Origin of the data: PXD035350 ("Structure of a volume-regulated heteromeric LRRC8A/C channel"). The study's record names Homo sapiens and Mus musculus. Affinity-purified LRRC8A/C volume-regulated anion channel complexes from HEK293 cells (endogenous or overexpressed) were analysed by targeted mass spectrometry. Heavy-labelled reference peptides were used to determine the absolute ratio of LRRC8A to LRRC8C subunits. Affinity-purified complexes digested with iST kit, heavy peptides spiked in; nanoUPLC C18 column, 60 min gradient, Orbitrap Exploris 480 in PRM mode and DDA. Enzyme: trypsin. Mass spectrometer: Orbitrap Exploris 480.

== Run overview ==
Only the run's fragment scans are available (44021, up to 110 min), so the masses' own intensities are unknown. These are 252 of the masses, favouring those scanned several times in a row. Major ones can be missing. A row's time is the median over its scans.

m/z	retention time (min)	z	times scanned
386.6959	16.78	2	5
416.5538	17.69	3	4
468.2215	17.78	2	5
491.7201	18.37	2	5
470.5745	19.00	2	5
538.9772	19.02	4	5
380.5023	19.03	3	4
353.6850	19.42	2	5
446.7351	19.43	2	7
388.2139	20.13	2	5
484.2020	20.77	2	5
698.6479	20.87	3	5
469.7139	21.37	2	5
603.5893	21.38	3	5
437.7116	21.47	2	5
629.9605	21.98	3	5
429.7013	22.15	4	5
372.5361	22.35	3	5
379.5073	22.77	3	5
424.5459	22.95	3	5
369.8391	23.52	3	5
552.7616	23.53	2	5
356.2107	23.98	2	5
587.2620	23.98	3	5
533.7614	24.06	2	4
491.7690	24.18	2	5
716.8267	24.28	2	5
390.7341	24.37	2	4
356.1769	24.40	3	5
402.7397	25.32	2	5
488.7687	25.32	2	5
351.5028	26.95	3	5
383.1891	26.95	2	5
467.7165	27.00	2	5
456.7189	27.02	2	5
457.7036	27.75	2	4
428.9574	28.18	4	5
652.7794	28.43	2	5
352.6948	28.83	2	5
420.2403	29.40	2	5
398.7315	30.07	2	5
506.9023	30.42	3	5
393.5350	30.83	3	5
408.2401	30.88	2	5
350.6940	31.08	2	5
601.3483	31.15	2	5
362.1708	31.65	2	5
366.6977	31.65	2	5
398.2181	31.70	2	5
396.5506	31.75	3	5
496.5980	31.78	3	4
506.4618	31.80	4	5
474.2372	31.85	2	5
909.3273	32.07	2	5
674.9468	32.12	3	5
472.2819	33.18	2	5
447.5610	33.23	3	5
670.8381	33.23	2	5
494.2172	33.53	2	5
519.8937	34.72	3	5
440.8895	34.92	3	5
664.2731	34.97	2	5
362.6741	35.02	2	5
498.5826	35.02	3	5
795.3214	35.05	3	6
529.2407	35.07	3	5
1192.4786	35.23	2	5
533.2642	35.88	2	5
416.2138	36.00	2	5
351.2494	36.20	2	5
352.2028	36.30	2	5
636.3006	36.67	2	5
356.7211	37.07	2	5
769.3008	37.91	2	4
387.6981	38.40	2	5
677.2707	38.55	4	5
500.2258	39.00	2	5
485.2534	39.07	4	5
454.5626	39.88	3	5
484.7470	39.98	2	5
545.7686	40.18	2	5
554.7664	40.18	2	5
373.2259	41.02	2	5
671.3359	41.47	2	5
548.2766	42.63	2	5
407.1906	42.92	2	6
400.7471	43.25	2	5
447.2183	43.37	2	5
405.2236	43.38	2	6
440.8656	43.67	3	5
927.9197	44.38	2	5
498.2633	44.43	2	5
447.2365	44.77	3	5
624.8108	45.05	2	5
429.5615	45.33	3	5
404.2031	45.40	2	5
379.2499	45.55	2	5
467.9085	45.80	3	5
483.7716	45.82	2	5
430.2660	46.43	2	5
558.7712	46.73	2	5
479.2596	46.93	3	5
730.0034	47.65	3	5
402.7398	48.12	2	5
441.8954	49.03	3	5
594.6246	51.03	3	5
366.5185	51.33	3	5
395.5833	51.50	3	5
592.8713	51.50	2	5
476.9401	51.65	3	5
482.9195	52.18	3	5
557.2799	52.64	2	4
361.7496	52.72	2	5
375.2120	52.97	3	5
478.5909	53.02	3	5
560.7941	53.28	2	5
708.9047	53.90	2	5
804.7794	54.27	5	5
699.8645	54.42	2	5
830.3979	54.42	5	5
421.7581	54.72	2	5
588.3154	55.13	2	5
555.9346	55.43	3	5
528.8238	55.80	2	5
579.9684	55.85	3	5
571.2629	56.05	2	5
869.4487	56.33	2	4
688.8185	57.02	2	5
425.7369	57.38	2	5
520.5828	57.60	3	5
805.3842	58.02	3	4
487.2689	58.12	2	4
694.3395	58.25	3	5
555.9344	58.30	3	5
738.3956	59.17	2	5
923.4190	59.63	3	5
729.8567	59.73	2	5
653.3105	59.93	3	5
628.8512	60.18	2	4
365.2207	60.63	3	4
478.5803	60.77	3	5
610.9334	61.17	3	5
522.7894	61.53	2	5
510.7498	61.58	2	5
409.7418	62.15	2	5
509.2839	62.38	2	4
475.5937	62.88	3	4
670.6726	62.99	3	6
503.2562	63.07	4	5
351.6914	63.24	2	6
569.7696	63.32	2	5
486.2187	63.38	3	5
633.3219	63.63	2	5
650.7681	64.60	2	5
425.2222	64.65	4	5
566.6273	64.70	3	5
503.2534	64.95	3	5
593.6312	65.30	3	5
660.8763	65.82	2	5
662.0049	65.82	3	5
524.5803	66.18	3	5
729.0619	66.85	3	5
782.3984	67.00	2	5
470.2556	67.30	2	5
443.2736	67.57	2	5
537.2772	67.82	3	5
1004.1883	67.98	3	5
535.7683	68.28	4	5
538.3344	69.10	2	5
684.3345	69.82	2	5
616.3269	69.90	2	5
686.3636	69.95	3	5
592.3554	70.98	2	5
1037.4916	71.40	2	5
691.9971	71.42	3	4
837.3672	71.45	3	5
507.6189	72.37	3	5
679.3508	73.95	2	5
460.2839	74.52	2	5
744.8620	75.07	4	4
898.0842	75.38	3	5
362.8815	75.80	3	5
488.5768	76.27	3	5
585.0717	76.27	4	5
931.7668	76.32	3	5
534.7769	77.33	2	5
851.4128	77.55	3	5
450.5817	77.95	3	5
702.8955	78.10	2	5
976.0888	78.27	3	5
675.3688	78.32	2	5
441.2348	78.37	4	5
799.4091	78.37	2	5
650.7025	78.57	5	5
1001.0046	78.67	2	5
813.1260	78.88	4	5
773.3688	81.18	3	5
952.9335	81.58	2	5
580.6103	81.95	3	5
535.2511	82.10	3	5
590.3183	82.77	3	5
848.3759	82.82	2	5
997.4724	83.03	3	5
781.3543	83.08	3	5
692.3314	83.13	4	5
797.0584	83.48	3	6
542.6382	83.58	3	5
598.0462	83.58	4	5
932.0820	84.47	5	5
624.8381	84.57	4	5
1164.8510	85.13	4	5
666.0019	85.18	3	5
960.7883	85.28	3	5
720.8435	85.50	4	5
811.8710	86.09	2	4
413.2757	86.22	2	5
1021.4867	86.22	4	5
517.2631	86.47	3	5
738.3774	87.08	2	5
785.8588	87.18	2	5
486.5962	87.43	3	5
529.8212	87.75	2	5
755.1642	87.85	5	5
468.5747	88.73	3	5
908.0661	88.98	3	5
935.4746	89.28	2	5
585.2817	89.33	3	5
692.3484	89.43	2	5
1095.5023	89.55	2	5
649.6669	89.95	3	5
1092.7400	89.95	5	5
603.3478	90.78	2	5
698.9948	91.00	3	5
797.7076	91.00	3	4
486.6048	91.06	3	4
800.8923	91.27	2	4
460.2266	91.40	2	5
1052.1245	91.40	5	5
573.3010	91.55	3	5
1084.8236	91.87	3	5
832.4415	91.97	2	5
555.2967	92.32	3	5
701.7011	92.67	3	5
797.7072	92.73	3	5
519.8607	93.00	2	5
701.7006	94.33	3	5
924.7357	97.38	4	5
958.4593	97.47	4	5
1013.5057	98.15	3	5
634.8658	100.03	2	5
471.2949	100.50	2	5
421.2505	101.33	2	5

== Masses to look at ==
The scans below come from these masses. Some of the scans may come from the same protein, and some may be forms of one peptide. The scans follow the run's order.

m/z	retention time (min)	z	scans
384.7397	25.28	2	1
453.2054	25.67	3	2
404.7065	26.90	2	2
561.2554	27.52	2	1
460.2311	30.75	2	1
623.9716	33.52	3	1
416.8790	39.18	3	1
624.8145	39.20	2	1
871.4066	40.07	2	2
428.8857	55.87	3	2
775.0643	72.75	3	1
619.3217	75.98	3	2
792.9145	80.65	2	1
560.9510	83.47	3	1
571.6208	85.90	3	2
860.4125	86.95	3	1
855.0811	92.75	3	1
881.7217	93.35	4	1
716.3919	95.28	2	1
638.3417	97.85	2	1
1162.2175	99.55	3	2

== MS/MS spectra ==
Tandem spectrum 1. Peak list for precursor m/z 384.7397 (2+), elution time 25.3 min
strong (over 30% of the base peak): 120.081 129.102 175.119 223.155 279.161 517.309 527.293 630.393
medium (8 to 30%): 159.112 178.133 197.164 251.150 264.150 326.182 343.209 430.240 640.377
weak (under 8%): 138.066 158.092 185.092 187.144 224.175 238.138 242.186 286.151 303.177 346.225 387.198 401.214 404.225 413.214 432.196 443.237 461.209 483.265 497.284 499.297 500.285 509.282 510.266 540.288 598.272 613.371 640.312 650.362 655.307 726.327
Best match: KLPSPAR (confident)
Protein: Kinesin-like protein KIF1A (KIF1A, Q12756)
Fragment matches: 158.092 = y1-NH3, 175.119 = y1, 224.175 = b2-H2O, 242.186 = b2, 264.150 = y5²⁺, 326.182 = y3-NH3, 343.209 = y3, 413.214 = y4-NH3, 430.240 = y4, 509.282 = y5-H2O, 510.266 = y5-NH3, 527.293 = y5, 640.377 = y6

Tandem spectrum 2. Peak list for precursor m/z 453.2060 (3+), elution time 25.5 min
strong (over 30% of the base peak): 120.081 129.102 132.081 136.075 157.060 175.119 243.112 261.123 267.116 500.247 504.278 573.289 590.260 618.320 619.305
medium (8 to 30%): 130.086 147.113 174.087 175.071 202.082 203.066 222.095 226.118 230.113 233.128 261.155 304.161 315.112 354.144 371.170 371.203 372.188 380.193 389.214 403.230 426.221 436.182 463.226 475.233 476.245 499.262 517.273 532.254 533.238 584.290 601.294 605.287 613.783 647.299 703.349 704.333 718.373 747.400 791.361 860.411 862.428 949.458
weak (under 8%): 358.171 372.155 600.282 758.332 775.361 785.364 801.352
Best match: MYNSDKDTVER (confident)
Protein: Kinesin-like protein KIF1A (KIF1A, Q12756)
Fragment matches: 136.075 = imm(Y), 175.119 = y1, 267.116 = a2, 304.161 = y2, 403.230 = y3, 475.233 = y8²⁺, 504.278 = y4, 532.254 = y9²⁺, 601.294 = y5-H2O, 613.783 = y10²⁺, 619.305 = y5, 747.400 = y6, 862.428 = y7, 949.458 = y8

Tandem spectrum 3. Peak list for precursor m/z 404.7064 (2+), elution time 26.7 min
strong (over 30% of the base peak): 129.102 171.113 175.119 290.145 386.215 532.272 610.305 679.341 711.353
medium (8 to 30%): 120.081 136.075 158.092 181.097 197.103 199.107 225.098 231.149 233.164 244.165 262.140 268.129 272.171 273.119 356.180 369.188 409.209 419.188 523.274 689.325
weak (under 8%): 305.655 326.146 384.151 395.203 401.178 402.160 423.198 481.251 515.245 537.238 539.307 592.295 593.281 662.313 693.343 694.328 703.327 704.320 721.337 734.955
Best match: VADHPNR (likely)
Protein: ATP-binding cassette sub-family C member 9 (ABCC9, O60706), if the peptide is right
Fragment matches: 158.092 = y1-NH3, 171.113 = b2, 175.119 = y1, 262.140 = y4²⁺, 268.129 = b3-H2O, 369.188 = y3-NH3, 386.215 = y3, 395.203 = a4, 423.198 = b4, 523.274 = y4

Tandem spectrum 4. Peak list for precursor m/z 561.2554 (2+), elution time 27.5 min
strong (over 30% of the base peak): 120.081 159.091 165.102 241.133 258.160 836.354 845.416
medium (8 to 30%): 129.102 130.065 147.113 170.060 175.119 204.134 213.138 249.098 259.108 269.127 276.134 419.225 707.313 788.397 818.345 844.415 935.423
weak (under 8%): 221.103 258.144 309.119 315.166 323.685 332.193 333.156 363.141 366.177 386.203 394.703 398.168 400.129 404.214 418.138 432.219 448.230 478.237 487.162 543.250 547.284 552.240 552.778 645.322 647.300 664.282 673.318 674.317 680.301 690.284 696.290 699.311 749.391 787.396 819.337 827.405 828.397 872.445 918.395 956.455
Best match: WVEC[Carbamidomethyl]QSQGK (confident)
Protein: Serpin B12 (SERPINB12, Q96P63)
Fragment matches: 129.102 = y1-H2O, 147.113 = y1, 159.091 = imm(W), 204.134 = y2, 258.160 = a2, 315.166 = y3-NH3, 332.193 = y3, 400.129 = int. EC[Carbamidomethyl]Q-H2O, 418.138 = int. EC[Carbamidomethyl]Q, 419.225 = y4, 547.284 = y5, 690.284 = y6-NH3, 707.313 = y6, 818.345 = y7-H2O, 836.354 = y7, 935.423 = y8

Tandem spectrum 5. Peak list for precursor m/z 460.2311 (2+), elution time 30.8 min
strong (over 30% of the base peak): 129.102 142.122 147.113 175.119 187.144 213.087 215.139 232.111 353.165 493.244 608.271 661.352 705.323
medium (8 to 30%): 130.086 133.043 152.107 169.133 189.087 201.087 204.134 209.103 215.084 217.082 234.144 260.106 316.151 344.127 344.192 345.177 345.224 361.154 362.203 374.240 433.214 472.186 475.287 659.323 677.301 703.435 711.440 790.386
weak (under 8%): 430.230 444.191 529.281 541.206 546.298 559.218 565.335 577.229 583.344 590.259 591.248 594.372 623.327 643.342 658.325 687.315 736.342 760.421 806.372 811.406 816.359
Best match: LTPDMQSK (confident)
Protein: VIP36-like protein (LMAN2L, Q9H0V9)
Fragment matches: 129.102 = y1-H2O, 130.086 = y1-NH3, 147.113 = y1, 187.144 = a2, 213.087 = int. PD, 215.139 = b2, 232.111 = int. MQ-CO, 234.144 = y2, 260.106 = int. MQ, 344.127 = int. PDM, 344.192 = y3-H2O, 345.177 = y3-NH3, 353.165 = y6²⁺, 362.203 = y3, 472.186 = int. PDMQ, 493.244 = y4, 559.218 = int. PDMQS, 590.259 = y5-H2O, 591.248 = y5-NH3, 608.271 = y5, 687.315 = y6-H2O, 705.323 = y6, 806.372 = y7

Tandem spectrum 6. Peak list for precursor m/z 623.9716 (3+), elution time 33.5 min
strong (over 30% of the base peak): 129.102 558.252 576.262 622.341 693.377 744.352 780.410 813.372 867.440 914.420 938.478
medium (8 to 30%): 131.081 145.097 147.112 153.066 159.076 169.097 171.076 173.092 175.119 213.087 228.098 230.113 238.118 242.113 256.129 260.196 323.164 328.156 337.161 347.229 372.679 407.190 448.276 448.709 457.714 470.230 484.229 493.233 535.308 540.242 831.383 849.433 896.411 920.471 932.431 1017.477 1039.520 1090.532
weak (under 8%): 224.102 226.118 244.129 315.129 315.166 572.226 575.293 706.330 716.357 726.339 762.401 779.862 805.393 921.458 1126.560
Best match: KDASSSPASTASSASSTSLK (confident)
Protein: Transducin-like enhancer protein 1 (TLE1, Q04724)
Fragment matches: 129.102 = y1-H2O, 131.081 = int. AS-CO, 145.097 = int. TA-CO, 147.112 = y1, 159.076 = int. AS, 169.097 = int. PA, 173.092 = int. TA, 226.118 = b2-H2O, 238.118 = int. SPA-H2O, 244.129 = b2, 256.129 = int. SPA, 260.196 = y2, 315.166 = b3, 328.156 = b7-H2O²⁺, 337.161 = b7²⁺, 347.229 = y3, 372.679 = b8²⁺, 407.190 = b9-H2O²⁺, 448.276 = y4, 457.714 = b10-H2O²⁺, 493.233 = b11-H2O²⁺, 535.308 = y5, 558.252 = b6-H2O, 576.262 = b6, 622.341 = y6, 693.377 = y7, 716.357 = a8, 726.339 = b8-H2O, 744.352 = b8, 762.401 = y8-H2O, 780.410 = y8, 813.372 = b9-H2O, 831.383 = b9, 849.433 = y9-H2O, 867.440 = y9, 914.420 = b10-H2O, 920.471 = y10-H2O, 921.458 = y10-NH3, 932.431 = b10, 938.478 = y10, 1039.520 = y11, 1126.560 = y12

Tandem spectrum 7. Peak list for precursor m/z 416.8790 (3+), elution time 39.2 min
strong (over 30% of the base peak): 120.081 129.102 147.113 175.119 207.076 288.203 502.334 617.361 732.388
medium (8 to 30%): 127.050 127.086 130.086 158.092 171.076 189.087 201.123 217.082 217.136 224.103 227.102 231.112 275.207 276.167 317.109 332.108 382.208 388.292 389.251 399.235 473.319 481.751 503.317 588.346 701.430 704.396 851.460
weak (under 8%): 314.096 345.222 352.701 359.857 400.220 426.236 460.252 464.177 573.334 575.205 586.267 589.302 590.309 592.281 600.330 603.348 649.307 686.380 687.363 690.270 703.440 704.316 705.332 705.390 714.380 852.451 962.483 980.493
Best match: NGPEFSNDIKK (confident)
Protein: Transducin-like enhancer protein 1 (TLE1, Q04724)
Fragment matches: 120.081 = imm(F), 129.102 = y1-H2O, 130.086 = y1-NH3, 147.113 = y1, 275.207 = y2, 317.109 = int. SND, 352.701 = y6²⁺, 359.857 = y9³⁺, 388.292 = y3, 426.236 = y7²⁺, 464.177 = int. FSND, 481.751 = y8-H2O²⁺, 503.317 = y4, 600.330 = y5-NH3, 617.361 = y5, 686.380 = y6-H2O, 687.363 = y6-NH3, 690.270 = int. PEFSND, 704.396 = y6, 851.460 = y7, 962.483 = y8-H2O, 980.493 = y8
Further peaks fit a co-eluting peptide: TDDLITR/2 at m/z 417.22, with 175.119 = y1, 217.082 = b2, 276.167 = y2, 332.108 = b3, 389.251 = y3, 502.334 = y4, 732.388 = y6

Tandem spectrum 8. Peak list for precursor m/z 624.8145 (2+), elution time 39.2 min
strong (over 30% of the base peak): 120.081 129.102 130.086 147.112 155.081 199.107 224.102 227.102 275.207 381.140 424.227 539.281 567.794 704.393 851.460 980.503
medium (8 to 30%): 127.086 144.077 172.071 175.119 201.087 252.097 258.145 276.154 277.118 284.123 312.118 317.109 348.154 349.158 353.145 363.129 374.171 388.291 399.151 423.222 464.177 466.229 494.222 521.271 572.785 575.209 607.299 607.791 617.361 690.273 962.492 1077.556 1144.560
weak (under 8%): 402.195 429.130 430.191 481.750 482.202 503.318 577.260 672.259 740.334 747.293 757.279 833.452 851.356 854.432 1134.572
The same neutral mass as scan 7, at another charge and at about the same time. The peaks in common include scan 7's y1, y2, y3, y4, y5, y6, y7 and y8.
Best match: NGPEFSNDIKK (confident)
Protein: Transducin-like enhancer protein 1 (TLE1, Q04724)
Fragment matches: 120.081 = imm(F), 127.086 = int. GP-CO, 129.102 = y1-H2O, 130.086 = y1-NH3, 144.077 = a2, 147.112 = y1, 155.081 = int. GP, 172.071 = b2, 199.107 = int. PE-CO, 227.102 = int. PE, 252.097 = b3-NH3, 275.207 = y2, 277.118 = int. EF, 284.123 = int. GPE, 317.109 = int. SND, 374.171 = int. PEF, 381.140 = b4-NH3, 388.291 = y3, 430.191 = int. SNDI, 464.177 = int. FSND, 481.750 = y8-H2O²⁺, 503.318 = y4, 539.281 = y9²⁺, 567.794 = y10²⁺, 617.361 = y5, 690.273 = int. PEFSND, 704.393 = y6, 833.452 = y7-H2O, 851.460 = y7, 962.492 = y8-H2O, 980.503 = y8, 1077.556 = y9, 1134.572 = y10

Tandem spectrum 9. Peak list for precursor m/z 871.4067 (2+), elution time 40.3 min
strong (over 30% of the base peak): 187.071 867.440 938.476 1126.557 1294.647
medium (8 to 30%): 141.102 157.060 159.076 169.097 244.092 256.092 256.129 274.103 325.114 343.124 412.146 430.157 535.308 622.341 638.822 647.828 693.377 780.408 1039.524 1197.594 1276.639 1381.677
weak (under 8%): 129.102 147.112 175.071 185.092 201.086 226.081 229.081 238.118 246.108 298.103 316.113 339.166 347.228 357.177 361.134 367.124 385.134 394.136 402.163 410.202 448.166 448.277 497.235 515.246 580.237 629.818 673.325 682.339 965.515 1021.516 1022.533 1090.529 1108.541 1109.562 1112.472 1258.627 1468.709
Against scan 6, this peptide measures about 128.09 Da lighter. Recurring here: scan 6's y5, y6, y7, y8, y9, y10, y11 and y12. Shifted by that mass: scan 6's b3 to 187.071 (b2 here), b6 to 448.166 (b5 here).
Best match: DASSSPASTASSASSTSLK (confident)
Protein: Transducin-like enhancer protein 1 (TLE1, Q04724)
Fragment matches: 129.102 = y1-H2O, 141.102 = int. PA-CO, 147.112 = y1, 157.060 = int. SS-H2O, 159.076 = a2, 169.097 = int. PA, 175.071 = int. SS, 185.092 = int. SP, 187.071 = b2, 238.118 = int. SPA-H2O, 246.108 = a3, 256.092 = b3-H2O, 256.129 = int. SPA, 274.103 = b3, 343.124 = b4-H2O, 347.228 = y3, 357.177 = int. PAST, 361.134 = b4, 430.157 = b5-H2O, 448.166 = b5, 448.277 = y4, 515.246 = int. PASTAS, 535.308 = y5, 622.341 = y6, 638.822 = y14-H2O²⁺, 647.828 = y14²⁺, 682.339 = y15-H2O²⁺, 693.377 = y7, 780.408 = y8, 867.440 = y9, 938.476 = y10, 1021.516 = y11-H2O, 1039.524 = y11, 1108.541 = y12-H2O, 1126.557 = y12, 1197.594 = y13, 1276.639 = y14-H2O, 1294.647 = y14, 1381.677 = y15, 1468.709 = y16

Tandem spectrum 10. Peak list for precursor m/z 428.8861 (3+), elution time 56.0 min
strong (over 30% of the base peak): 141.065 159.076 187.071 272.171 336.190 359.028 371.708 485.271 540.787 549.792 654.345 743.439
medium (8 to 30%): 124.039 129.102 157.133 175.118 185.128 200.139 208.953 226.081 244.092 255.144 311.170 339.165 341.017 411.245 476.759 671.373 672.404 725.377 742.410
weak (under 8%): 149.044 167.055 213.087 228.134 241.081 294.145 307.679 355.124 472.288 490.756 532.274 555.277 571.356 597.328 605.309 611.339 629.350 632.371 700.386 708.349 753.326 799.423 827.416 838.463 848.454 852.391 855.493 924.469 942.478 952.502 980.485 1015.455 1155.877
Best match: GEENLAGWRPR (confident)
Protein: Kinesin-like protein KIF1A (KIF1A, Q12756) (or a close relative)
Fragment matches: 157.133 = int. LA-CO, 159.076 = a2, 175.118 = y1, 185.128 = int. LA, 187.071 = b2, 200.139 = int. NL-CO, 226.081 = int. EN-H2O, 228.134 = int. NL, 244.092 = int. EN, 255.144 = y2-NH3, 272.171 = y2, 307.679 = y4²⁺, 336.190 = y5²⁺, 371.708 = y6²⁺, 411.245 = y3-NH3, 476.759 = y8-NH3²⁺, 485.271 = y8²⁺, 540.787 = y9-H2O²⁺, 549.792 = y9²⁺, 597.328 = y4-NH3, 605.309 = y10-H2O²⁺, 654.345 = y5-NH3, 671.373 = y5, 725.377 = y6-NH3, 742.410 = y6, 838.463 = y7-NH3, 855.493 = y7, 952.502 = y8-NH3

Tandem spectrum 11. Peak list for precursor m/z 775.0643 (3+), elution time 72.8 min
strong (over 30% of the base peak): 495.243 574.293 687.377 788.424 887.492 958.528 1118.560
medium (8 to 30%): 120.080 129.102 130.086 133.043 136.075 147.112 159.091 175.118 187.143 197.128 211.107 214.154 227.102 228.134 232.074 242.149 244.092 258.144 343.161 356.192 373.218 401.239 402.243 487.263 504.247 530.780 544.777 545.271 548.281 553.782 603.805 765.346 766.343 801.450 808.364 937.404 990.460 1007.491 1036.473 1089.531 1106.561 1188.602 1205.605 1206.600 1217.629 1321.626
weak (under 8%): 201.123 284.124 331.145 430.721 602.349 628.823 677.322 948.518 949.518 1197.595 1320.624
Best match: QINTLNHGEVVC[Carbamidomethyl]AVTISNPTR (confident)
Protein: Transducin-like enhancer protein 1 (TLE1, Q04724) (or a close relative)
Fragment matches: 133.043 = imm(C(cam)), 175.118 = y1, 201.123 = int. VT, 214.154 = a2, 228.134 = int. IN, 232.074 = int. C[Carbamidomethyl]A, 242.149 = b2, 331.145 = int. VC[Carbamidomethyl]A, 356.192 = b3, 373.218 = y3, 401.239 = int. VTIS, 430.721 = b8-H2O²⁺, 487.263 = y4, 495.243 = b9-H2O²⁺, 504.247 = b9²⁺, 544.777 = b10-H2O²⁺, 545.271 = b10-NH3²⁺, 553.782 = b10²⁺, 574.293 = y5, 687.377 = y6, 788.424 = y7, 887.492 = y8, 958.528 = y9, 990.460 = b9-NH3, 1007.491 = b9, 1089.531 = b10-NH3, 1106.561 = b10, 1118.560 = y10, 1188.602 = b11-NH3, 1217.629 = y11

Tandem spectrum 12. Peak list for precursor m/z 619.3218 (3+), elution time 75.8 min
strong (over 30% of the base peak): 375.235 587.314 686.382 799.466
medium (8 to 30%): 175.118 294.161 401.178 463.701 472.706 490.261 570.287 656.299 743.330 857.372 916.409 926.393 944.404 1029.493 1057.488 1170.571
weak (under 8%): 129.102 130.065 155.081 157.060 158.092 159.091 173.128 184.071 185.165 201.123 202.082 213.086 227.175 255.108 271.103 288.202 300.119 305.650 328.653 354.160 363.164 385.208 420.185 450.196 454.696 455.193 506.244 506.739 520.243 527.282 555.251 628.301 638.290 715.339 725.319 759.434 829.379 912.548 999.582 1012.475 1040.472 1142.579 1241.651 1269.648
Best match: DREPGTSNSLLVPDSLR (confident)
Protein: Transducin-like enhancer protein 1 (TLE1, Q04724)
Fragment matches: 155.081 = int. PG, 158.092 = y1-NH3, 173.128 = int. SL-CO, 175.118 = y1, 184.071 = int. SN-H2O, 201.123 = int. SL, 202.082 = int. SN, 213.086 = int. PD, 227.175 = int. LL, 255.108 = b2-NH3, 288.202 = y2, 294.161 = y5²⁺, 300.119 = int. PDS, 328.653 = b6²⁺, 363.164 = b7-H2O²⁺, 375.235 = y3, 401.178 = b3, 420.185 = b8-H2O²⁺, 463.701 = b9-H2O²⁺, 472.706 = b9²⁺, 490.261 = y4, 520.243 = b10-H2O²⁺, 555.251 = b5, 570.287 = y5-NH3, 587.314 = y5, 628.301 = a6, 638.290 = b6-H2O, 656.299 = b6, 686.382 = y6, 715.339 = a7, 725.319 = b7-H2O, 743.330 = b7, 799.466 = y7, 829.379 = a8, 857.372 = b8, 912.548 = y8, 916.409 = a9, 926.393 = b9-H2O, 944.404 = b9, 999.582 = y9, 1029.493 = a10, 1040.472 = b10-NH3, 1057.488 = b10, 1142.579 = a11, 1170.571 = b11, 1241.651 = a12, 1269.648 = b12

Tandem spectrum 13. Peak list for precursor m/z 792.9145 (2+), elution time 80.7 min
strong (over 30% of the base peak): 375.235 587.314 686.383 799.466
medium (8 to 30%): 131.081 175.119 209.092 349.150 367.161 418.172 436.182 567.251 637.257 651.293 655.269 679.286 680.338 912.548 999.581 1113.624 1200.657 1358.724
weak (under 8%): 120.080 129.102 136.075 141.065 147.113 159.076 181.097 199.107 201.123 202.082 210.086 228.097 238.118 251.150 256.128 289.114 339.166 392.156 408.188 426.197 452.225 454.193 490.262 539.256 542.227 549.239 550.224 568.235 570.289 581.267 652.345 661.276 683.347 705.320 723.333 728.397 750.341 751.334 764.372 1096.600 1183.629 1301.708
Relative to scan 12, the neutral mass is about 271.13 Da lighter. Shared peaks include that scan's y1, y3, y4, y5, y6, y7, y8 and y9.
Best match: EPGTSNSLLVPDSLR (confident)
Protein: Transducin-like enhancer protein 1 (TLE1, Q04724)
Fragment matches: 131.081 = int. GT-CO, 141.065 = int. GT-H2O, 159.076 = int. GT, 175.119 = y1, 199.107 = a2, 201.123 = int. SL, 202.082 = int. SN, 209.092 = b2-H2O, 256.128 = a3, 289.114 = int. SNS, 367.161 = b4-H2O, 375.235 = y3, 454.193 = b5-H2O, 490.262 = y4, 568.235 = b6-H2O, 570.289 = y5-NH3, 587.314 = y5, 655.269 = b7-H2O, 686.383 = y6, 728.397 = y14²⁺, 799.466 = y7, 912.548 = y8, 999.581 = y9, 1096.600 = y10-NH3, 1113.624 = y10, 1183.629 = y11-NH3, 1200.657 = y11, 1301.708 = y12, 1358.724 = y13

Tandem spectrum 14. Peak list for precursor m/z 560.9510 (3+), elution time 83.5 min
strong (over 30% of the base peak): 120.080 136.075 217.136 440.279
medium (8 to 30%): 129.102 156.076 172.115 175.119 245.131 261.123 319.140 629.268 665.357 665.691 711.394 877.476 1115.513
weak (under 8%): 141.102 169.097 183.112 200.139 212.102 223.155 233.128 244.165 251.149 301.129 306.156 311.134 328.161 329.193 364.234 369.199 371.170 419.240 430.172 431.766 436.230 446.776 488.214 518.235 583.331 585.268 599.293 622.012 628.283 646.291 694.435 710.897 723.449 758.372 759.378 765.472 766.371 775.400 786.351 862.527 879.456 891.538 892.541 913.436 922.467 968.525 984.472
Best match: IKEEFQFLQAQYH (confident)
Protein: Transducin-like enhancer protein 1 (TLE1, Q04724) (or a close relative)
Fragment matches: 120.080 = imm(F), 136.075 = imm(Y), 156.076 = y1, 301.129 = y2-H2O, 319.140 = y2, 328.161 = int. QAQ, 430.172 = y3-NH3, 518.235 = y4, 629.268 = y5-NH3, 646.291 = y5, 758.372 = b6-NH3, 759.378 = y6, 775.400 = b6, 922.467 = b7

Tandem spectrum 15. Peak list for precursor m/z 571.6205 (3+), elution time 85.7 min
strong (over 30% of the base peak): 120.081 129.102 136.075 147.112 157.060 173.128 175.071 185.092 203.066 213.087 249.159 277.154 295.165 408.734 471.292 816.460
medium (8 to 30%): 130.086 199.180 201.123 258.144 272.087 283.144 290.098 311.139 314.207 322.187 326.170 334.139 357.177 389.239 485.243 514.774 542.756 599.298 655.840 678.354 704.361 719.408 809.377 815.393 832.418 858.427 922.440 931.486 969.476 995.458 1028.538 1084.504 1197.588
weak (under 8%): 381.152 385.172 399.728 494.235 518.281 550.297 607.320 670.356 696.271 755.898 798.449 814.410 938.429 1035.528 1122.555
Best match: SDSLILDHQWELEK (confident)
Protein: Kinesin-like protein KIF1A (KIF1A, Q12756)
Fragment matches: 129.102 = y1-H2O, 130.086 = y1-NH3, 147.112 = y1, 175.071 = a2, 203.066 = b2, 258.144 = y2-H2O, 272.087 = b3-H2O, 290.098 = b3, 314.207 = int. SLI, 381.152 = int. DHQ, 385.172 = b4-H2O, 389.239 = y3, 485.243 = y7²⁺, 494.235 = int. LDHQ, 518.281 = y4, 542.756 = y8²⁺, 599.298 = y9²⁺, 655.840 = y10²⁺, 704.361 = y5, 755.898 = y12²⁺, 814.410 = y6-H2O, 815.393 = y6-NH3, 832.418 = y6, 969.476 = y7, 1084.504 = y8, 1197.588 = y9
Further peaks fit a co-eluting peptide: LPDPFTPNLK/2 at m/z 571.32, with 326.170 = b3, 471.292 = y4, 719.408 = y6, 816.460 = y7, 931.486 = y8, 1028.538 = y9

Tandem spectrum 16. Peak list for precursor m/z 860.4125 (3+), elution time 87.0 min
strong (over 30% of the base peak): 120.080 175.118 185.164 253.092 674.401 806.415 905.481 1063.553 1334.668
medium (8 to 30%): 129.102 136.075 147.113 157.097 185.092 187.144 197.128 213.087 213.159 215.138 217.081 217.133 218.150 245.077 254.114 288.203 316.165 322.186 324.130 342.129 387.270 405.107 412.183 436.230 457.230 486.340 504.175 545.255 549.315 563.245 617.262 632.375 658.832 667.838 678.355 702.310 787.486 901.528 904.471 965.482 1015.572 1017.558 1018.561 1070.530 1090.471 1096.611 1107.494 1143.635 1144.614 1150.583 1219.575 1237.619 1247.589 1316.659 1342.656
Best match: VIDEC[Carbamidomethyl]VEM[Oxidation]ATSGQQNNIGMVVIR (confident)
Protein: Small nuclear ribonucleoprotein G (SNRPG, P62308)
Fragment matches: 175.118 = y1, 185.164 = a2, 213.159 = b2, 288.203 = y2, 387.270 = y3, 405.107 = int. DEC[Carbamidomethyl], 457.230 = b4, 486.340 = y4, 504.175 = int. DEC[Carbamidomethyl]V, 617.262 = b5, 674.401 = y6, 787.486 = y7, 901.528 = y8, 1015.572 = y9, 1143.635 = y10

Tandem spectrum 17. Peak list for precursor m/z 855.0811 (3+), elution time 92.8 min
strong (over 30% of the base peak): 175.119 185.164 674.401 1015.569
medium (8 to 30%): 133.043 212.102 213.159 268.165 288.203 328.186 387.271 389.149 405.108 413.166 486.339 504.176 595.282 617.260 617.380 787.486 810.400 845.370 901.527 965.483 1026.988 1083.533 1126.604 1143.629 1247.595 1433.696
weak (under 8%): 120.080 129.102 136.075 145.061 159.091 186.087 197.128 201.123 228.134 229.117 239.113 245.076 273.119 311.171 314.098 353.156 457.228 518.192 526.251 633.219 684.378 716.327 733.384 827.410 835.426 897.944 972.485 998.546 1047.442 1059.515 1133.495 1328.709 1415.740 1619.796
Relative to scan 16, this peptide measures about 15.99 Da lighter. The peaks in common include that scan's y2, y3, y4, y6, y7, y8, y9 and y10.
Best match: VIDEC[Carbamidomethyl]VEMATSGQQNNIGMVVIR (confident)
Protein: Small nuclear ribonucleoprotein G (SNRPG, P62308)
Fragment matches: 133.043 = imm(C(cam)), 145.061 = int. SG, 175.119 = y1, 185.164 = a2, 186.087 = int. GQ, 201.123 = int. ID-CO, 213.159 = b2, 228.134 = int. NI, 229.117 = int. ID, 245.076 = int. DE, 273.119 = int. SGQ, 288.203 = y2, 328.186 = b3, 387.271 = y3, 389.149 = int. EC[Carbamidomethyl]V, 405.108 = int. DEC[Carbamidomethyl], 457.228 = b4, 486.339 = y4, 504.176 = int. DEC[Carbamidomethyl]V, 518.192 = int. IDEC[Carbamidomethyl], 617.260 = b5, 617.380 = y5, 674.401 = y6, 716.327 = b6, 787.486 = y7, 845.370 = b7, 901.527 = y8, 965.483 = y18-NH3²⁺, 998.546 = y9-NH3, 1015.569 = y9, 1047.442 = b9, 1126.604 = y10-NH3, 1143.629 = y10, 1328.709 = y12, 1415.740 = y13

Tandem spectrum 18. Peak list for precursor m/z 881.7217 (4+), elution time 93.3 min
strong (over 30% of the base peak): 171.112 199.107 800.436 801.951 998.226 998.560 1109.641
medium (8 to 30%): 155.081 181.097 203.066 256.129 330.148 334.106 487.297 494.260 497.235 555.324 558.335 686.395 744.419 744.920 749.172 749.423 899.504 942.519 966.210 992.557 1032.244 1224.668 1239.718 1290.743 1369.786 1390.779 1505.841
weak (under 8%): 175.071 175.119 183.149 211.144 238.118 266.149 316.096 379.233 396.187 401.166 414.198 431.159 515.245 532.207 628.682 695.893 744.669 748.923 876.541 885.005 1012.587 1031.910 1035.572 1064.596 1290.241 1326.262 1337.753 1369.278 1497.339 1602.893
Best match: SDMPTPGTSATPGLRPGLGKPPAIDPLVNQAAAGLR (confident)
Protein: Transducin-like enhancer protein 1 (TLE1, Q04724)
Fragment matches: 155.081 = int. PG, 171.112 = int. GL, 175.071 = a2, 175.119 = y1, 181.097 = int. PT-H2O, 183.149 = int. PL-CO, 199.107 = int. PT, 203.066 = b2, 211.144 = int. PL, 238.118 = int. TPG-H2O, 256.129 = int. TPG, 266.149 = int. PPA, 316.096 = b3-H2O, 330.148 = int. MPT, 334.106 = b3, 379.233 = int. PPAI, 414.198 = int. PGTSA, 431.159 = b4, 487.297 = y5, 494.260 = int. PPAID, 515.245 = int. PGTSAT, 532.207 = b5, 555.324 = y11²⁺, 558.335 = y6, 686.395 = y7, 695.893 = y14-H2O²⁺, 744.419 = y15-H2O²⁺, 744.920 = y15-H2O²⁺ iso1, 800.436 = y8, 801.951 = y16²⁺, 899.504 = y9, 998.226 = y31³⁺, 998.560 = y31³⁺ iso1, 1012.587 = y10, 1031.910 = y32³⁺, 1032.244 = y32³⁺ iso1, 1109.641 = y11, 1224.668 = y12, 1239.718 = y25²⁺, 1290.241 = y26²⁺, 1290.743 = y26²⁺ iso1, 1337.753 = y13, 1369.278 = y28²⁺, 1369.786 = y28²⁺ iso1, 1390.779 = y14-H2O, 1505.841 = y15, 1602.893 = y16

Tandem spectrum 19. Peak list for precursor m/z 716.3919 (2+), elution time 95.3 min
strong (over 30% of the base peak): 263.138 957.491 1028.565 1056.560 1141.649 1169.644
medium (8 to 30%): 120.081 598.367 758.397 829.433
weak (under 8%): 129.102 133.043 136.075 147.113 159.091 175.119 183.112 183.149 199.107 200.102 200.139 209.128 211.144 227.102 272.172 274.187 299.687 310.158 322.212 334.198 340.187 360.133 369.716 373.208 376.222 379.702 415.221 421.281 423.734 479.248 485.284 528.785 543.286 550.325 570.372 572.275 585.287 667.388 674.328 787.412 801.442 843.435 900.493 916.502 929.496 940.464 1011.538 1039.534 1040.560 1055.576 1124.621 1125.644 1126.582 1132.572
Best match: RLNTIC[Carbamidomethyl]AQVIPF (confident)
Protein: Transducin-like enhancer protein 1 (TLE1, Q04724)
Fragment matches: 120.081 = imm(F), 133.043 = imm(C(cam)), 183.149 = int. IP-CO, 200.102 = int. AQ, 211.144 = int. IP, 263.138 = y2, 360.133 = int. C[Carbamidomethyl]AQ, 376.222 = y3, 379.702 = b6²⁺, 415.221 = b7²⁺, 479.248 = b8²⁺, 485.284 = b4, 528.785 = b9²⁺, 570.372 = a5, 598.367 = b5, 758.397 = b6, 801.442 = a7, 829.433 = b7, 929.496 = a8, 940.464 = b8-NH3, 957.491 = b8, 1028.565 = a9, 1039.534 = b9-NH3, 1056.560 = b9, 1141.649 = a10, 1169.644 = b10

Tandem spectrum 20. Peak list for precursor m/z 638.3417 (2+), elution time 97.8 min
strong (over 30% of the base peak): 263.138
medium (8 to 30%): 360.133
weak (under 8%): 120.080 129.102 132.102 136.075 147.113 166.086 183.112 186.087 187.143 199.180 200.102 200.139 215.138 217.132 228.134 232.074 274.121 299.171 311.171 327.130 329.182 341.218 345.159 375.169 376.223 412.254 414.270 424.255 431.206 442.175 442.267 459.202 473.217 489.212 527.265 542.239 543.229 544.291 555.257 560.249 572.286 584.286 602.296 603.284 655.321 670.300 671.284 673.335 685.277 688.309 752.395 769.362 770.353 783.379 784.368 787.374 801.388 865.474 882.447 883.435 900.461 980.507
Compared with scan 19, the neutral mass is about 156.10 Da lighter. The peaks in common include scan 19's y2 and y3. Shifted by that mass: that scan's b4 to 329.182 (b3 here), b5 to 442.267 (b4 here), b6 to 602.296 (b5 here), b7 to 673.335 (b6 here), b8 to 801.388 (b7 here).
Best match: LNTIC[Carbamidomethyl]AQVIPF (confident)
Protein: Transducin-like enhancer protein 1 (TLE1, Q04724)
Fragment matches: 120.080 = imm(F), 166.086 = y1, 187.143 = int. TI-CO, 200.102 = int. AQ, 200.139 = a2, 215.138 = int. TI, 228.134 = b2, 232.074 = int. C[Carbamidomethyl]A, 263.138 = y2, 274.121 = int. IC[Carbamidomethyl], 299.171 = int. AQV, 311.171 = b3-H2O, 329.182 = b3, 341.218 = int. QVI, 345.159 = int. IC[Carbamidomethyl]A, 360.133 = int. C[Carbamidomethyl]AQ, 375.169 = int. TIC[Carbamidomethyl], 376.223 = y3, 412.254 = int. AQVI, 414.270 = a4, 424.255 = b4-H2O, 442.267 = b4, 459.202 = int. C[Carbamidomethyl]AQV, 473.217 = int. IC[Carbamidomethyl]AQ, 489.212 = int. NTIC[Carbamidomethyl], 584.286 = b5-H2O, 602.296 = b5, 655.321 = b6-H2O, 673.335 = b6, 783.379 = b7-H2O, 784.368 = b7-NH3, 801.388 = b7, 882.447 = b8-H2O, 883.435 = b8-NH3, 900.461 = b8

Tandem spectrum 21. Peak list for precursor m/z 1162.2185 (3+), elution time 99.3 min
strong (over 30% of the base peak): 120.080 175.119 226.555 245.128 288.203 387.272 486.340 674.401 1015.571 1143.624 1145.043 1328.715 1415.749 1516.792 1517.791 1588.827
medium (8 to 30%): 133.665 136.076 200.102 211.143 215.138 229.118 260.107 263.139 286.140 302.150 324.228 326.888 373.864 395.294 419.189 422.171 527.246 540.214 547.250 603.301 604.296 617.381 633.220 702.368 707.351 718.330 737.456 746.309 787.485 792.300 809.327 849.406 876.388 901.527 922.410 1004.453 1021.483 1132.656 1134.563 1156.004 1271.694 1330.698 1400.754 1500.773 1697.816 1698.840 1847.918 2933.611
Compared with scan 17, the neutral mass is about 921.41 Da heavier. Recurring here: that scan's y5, y6, y7, y8, y9, y10, y12 and y13. Shifted by that mass: scan 17's b2 to 1134.563 (b10 here).
Best match: GFDPFMNLVIDEC[Carbamidomethyl]VEMATSGQQNNIGMVVIR (confident)
Protein: Small nuclear ribonucleoprotein G (SNRPG, P62308)
Fragment matches: 120.080 = imm(F), 175.119 = y1, 229.118 = int. ID, 245.128 = int. PF, 260.107 = int. C[Carbamidomethyl]V, 288.203 = y2, 387.272 = y3, 486.340 = y4, 617.381 = y5, 674.401 = y6, 702.368 = int. PFMNLV, 787.485 = y7, 792.300 = b7-NH3, 809.327 = b7, 901.527 = y8, 922.410 = b8, 1004.453 = b9-NH3, 1015.571 = y9, 1021.483 = b9, 1134.563 = b10, 1143.624 = y10, 1271.694 = y11, 1328.715 = y12, 1415.749 = y13, 1516.792 = y14, 1517.791 = y14 iso1, 1847.918 = y17

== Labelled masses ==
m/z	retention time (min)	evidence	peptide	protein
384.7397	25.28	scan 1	KLPSPAR	KIF1A
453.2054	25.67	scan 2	MYNSDKDTVER	KIF1A
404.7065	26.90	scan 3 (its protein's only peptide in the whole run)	VADHPNR (uncertain)	ABCC9, if the peptide is right (rests on one peptide)
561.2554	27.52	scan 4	WVEC[Carbamidomethyl]QSQGK	SERPINB12
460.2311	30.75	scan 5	LTPDMQSK	LMAN2L
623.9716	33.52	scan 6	KDASSSPASTASSASSTSLK	TLE1
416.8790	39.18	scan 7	NGPEFSNDIKK	TLE1
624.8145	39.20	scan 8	NGPEFSNDIKK	TLE1
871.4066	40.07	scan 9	DASSSPASTASSASSTSLK	TLE1
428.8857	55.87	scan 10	GEENLAGWRPR	KIF1A (or a close relative)
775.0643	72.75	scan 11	QINTLNHGEVVC[Carbamidomethyl]AVTISNPTR	TLE1 (or a close relative)
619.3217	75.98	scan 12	DREPGTSNSLLVPDSLR	TLE1
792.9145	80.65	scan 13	EPGTSNSLLVPDSLR	TLE1
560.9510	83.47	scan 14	IKEEFQFLQAQYH	TLE1 (or a close relative)
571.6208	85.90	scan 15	SDSLILDHQWELEK	KIF1A
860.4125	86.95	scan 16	VIDEC[Carbamidomethyl]VEM[Oxidation]ATSGQQNNIGMVVIR	SNRPG
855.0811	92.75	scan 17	VIDEC[Carbamidomethyl]VEMATSGQQNNIGMVVIR	SNRPG
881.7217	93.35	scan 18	SDMPTPGTSATPGLRPGLGKPPAIDPLVNQAAAGLR	TLE1
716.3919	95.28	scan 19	RLNTIC[Carbamidomethyl]AQVIPF	TLE1
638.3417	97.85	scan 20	LNTIC[Carbamidomethyl]AQVIPF	TLE1
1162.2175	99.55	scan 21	GFDPFMNLVIDEC[Carbamidomethyl]VEMATSGQQNNIGMVVIR	SNRPG

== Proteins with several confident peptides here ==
- Scans 1, 2, 10 and 15: 4 peptides of Kinesin-like protein KIF1A (KIF1A, Q12756). These scans cover residues 1357-1381, 1545-1551 and 1606-1616 of its 1690 residues. 1 of the peptides could also come from a close relative.
- Scans 6, 7, 8, 9, 11, 12, 13, 14, 18, 19 and 20: 10 peptides of Transducin-like enhancer protein 1 (TLE1, Q04724). These scans cover residues 29-41, 84-95, 193-209, 216-226, 281-300, 324-359 and 477-497 of its 770 residues. 2 of the peptides could also come from a close relative.
- Scans 16, 17 and 21: 2 peptides of Small nuclear ribonucleoprotein G (SNRPG, P62308). These scans cover residues 33-63 of its 76 residues.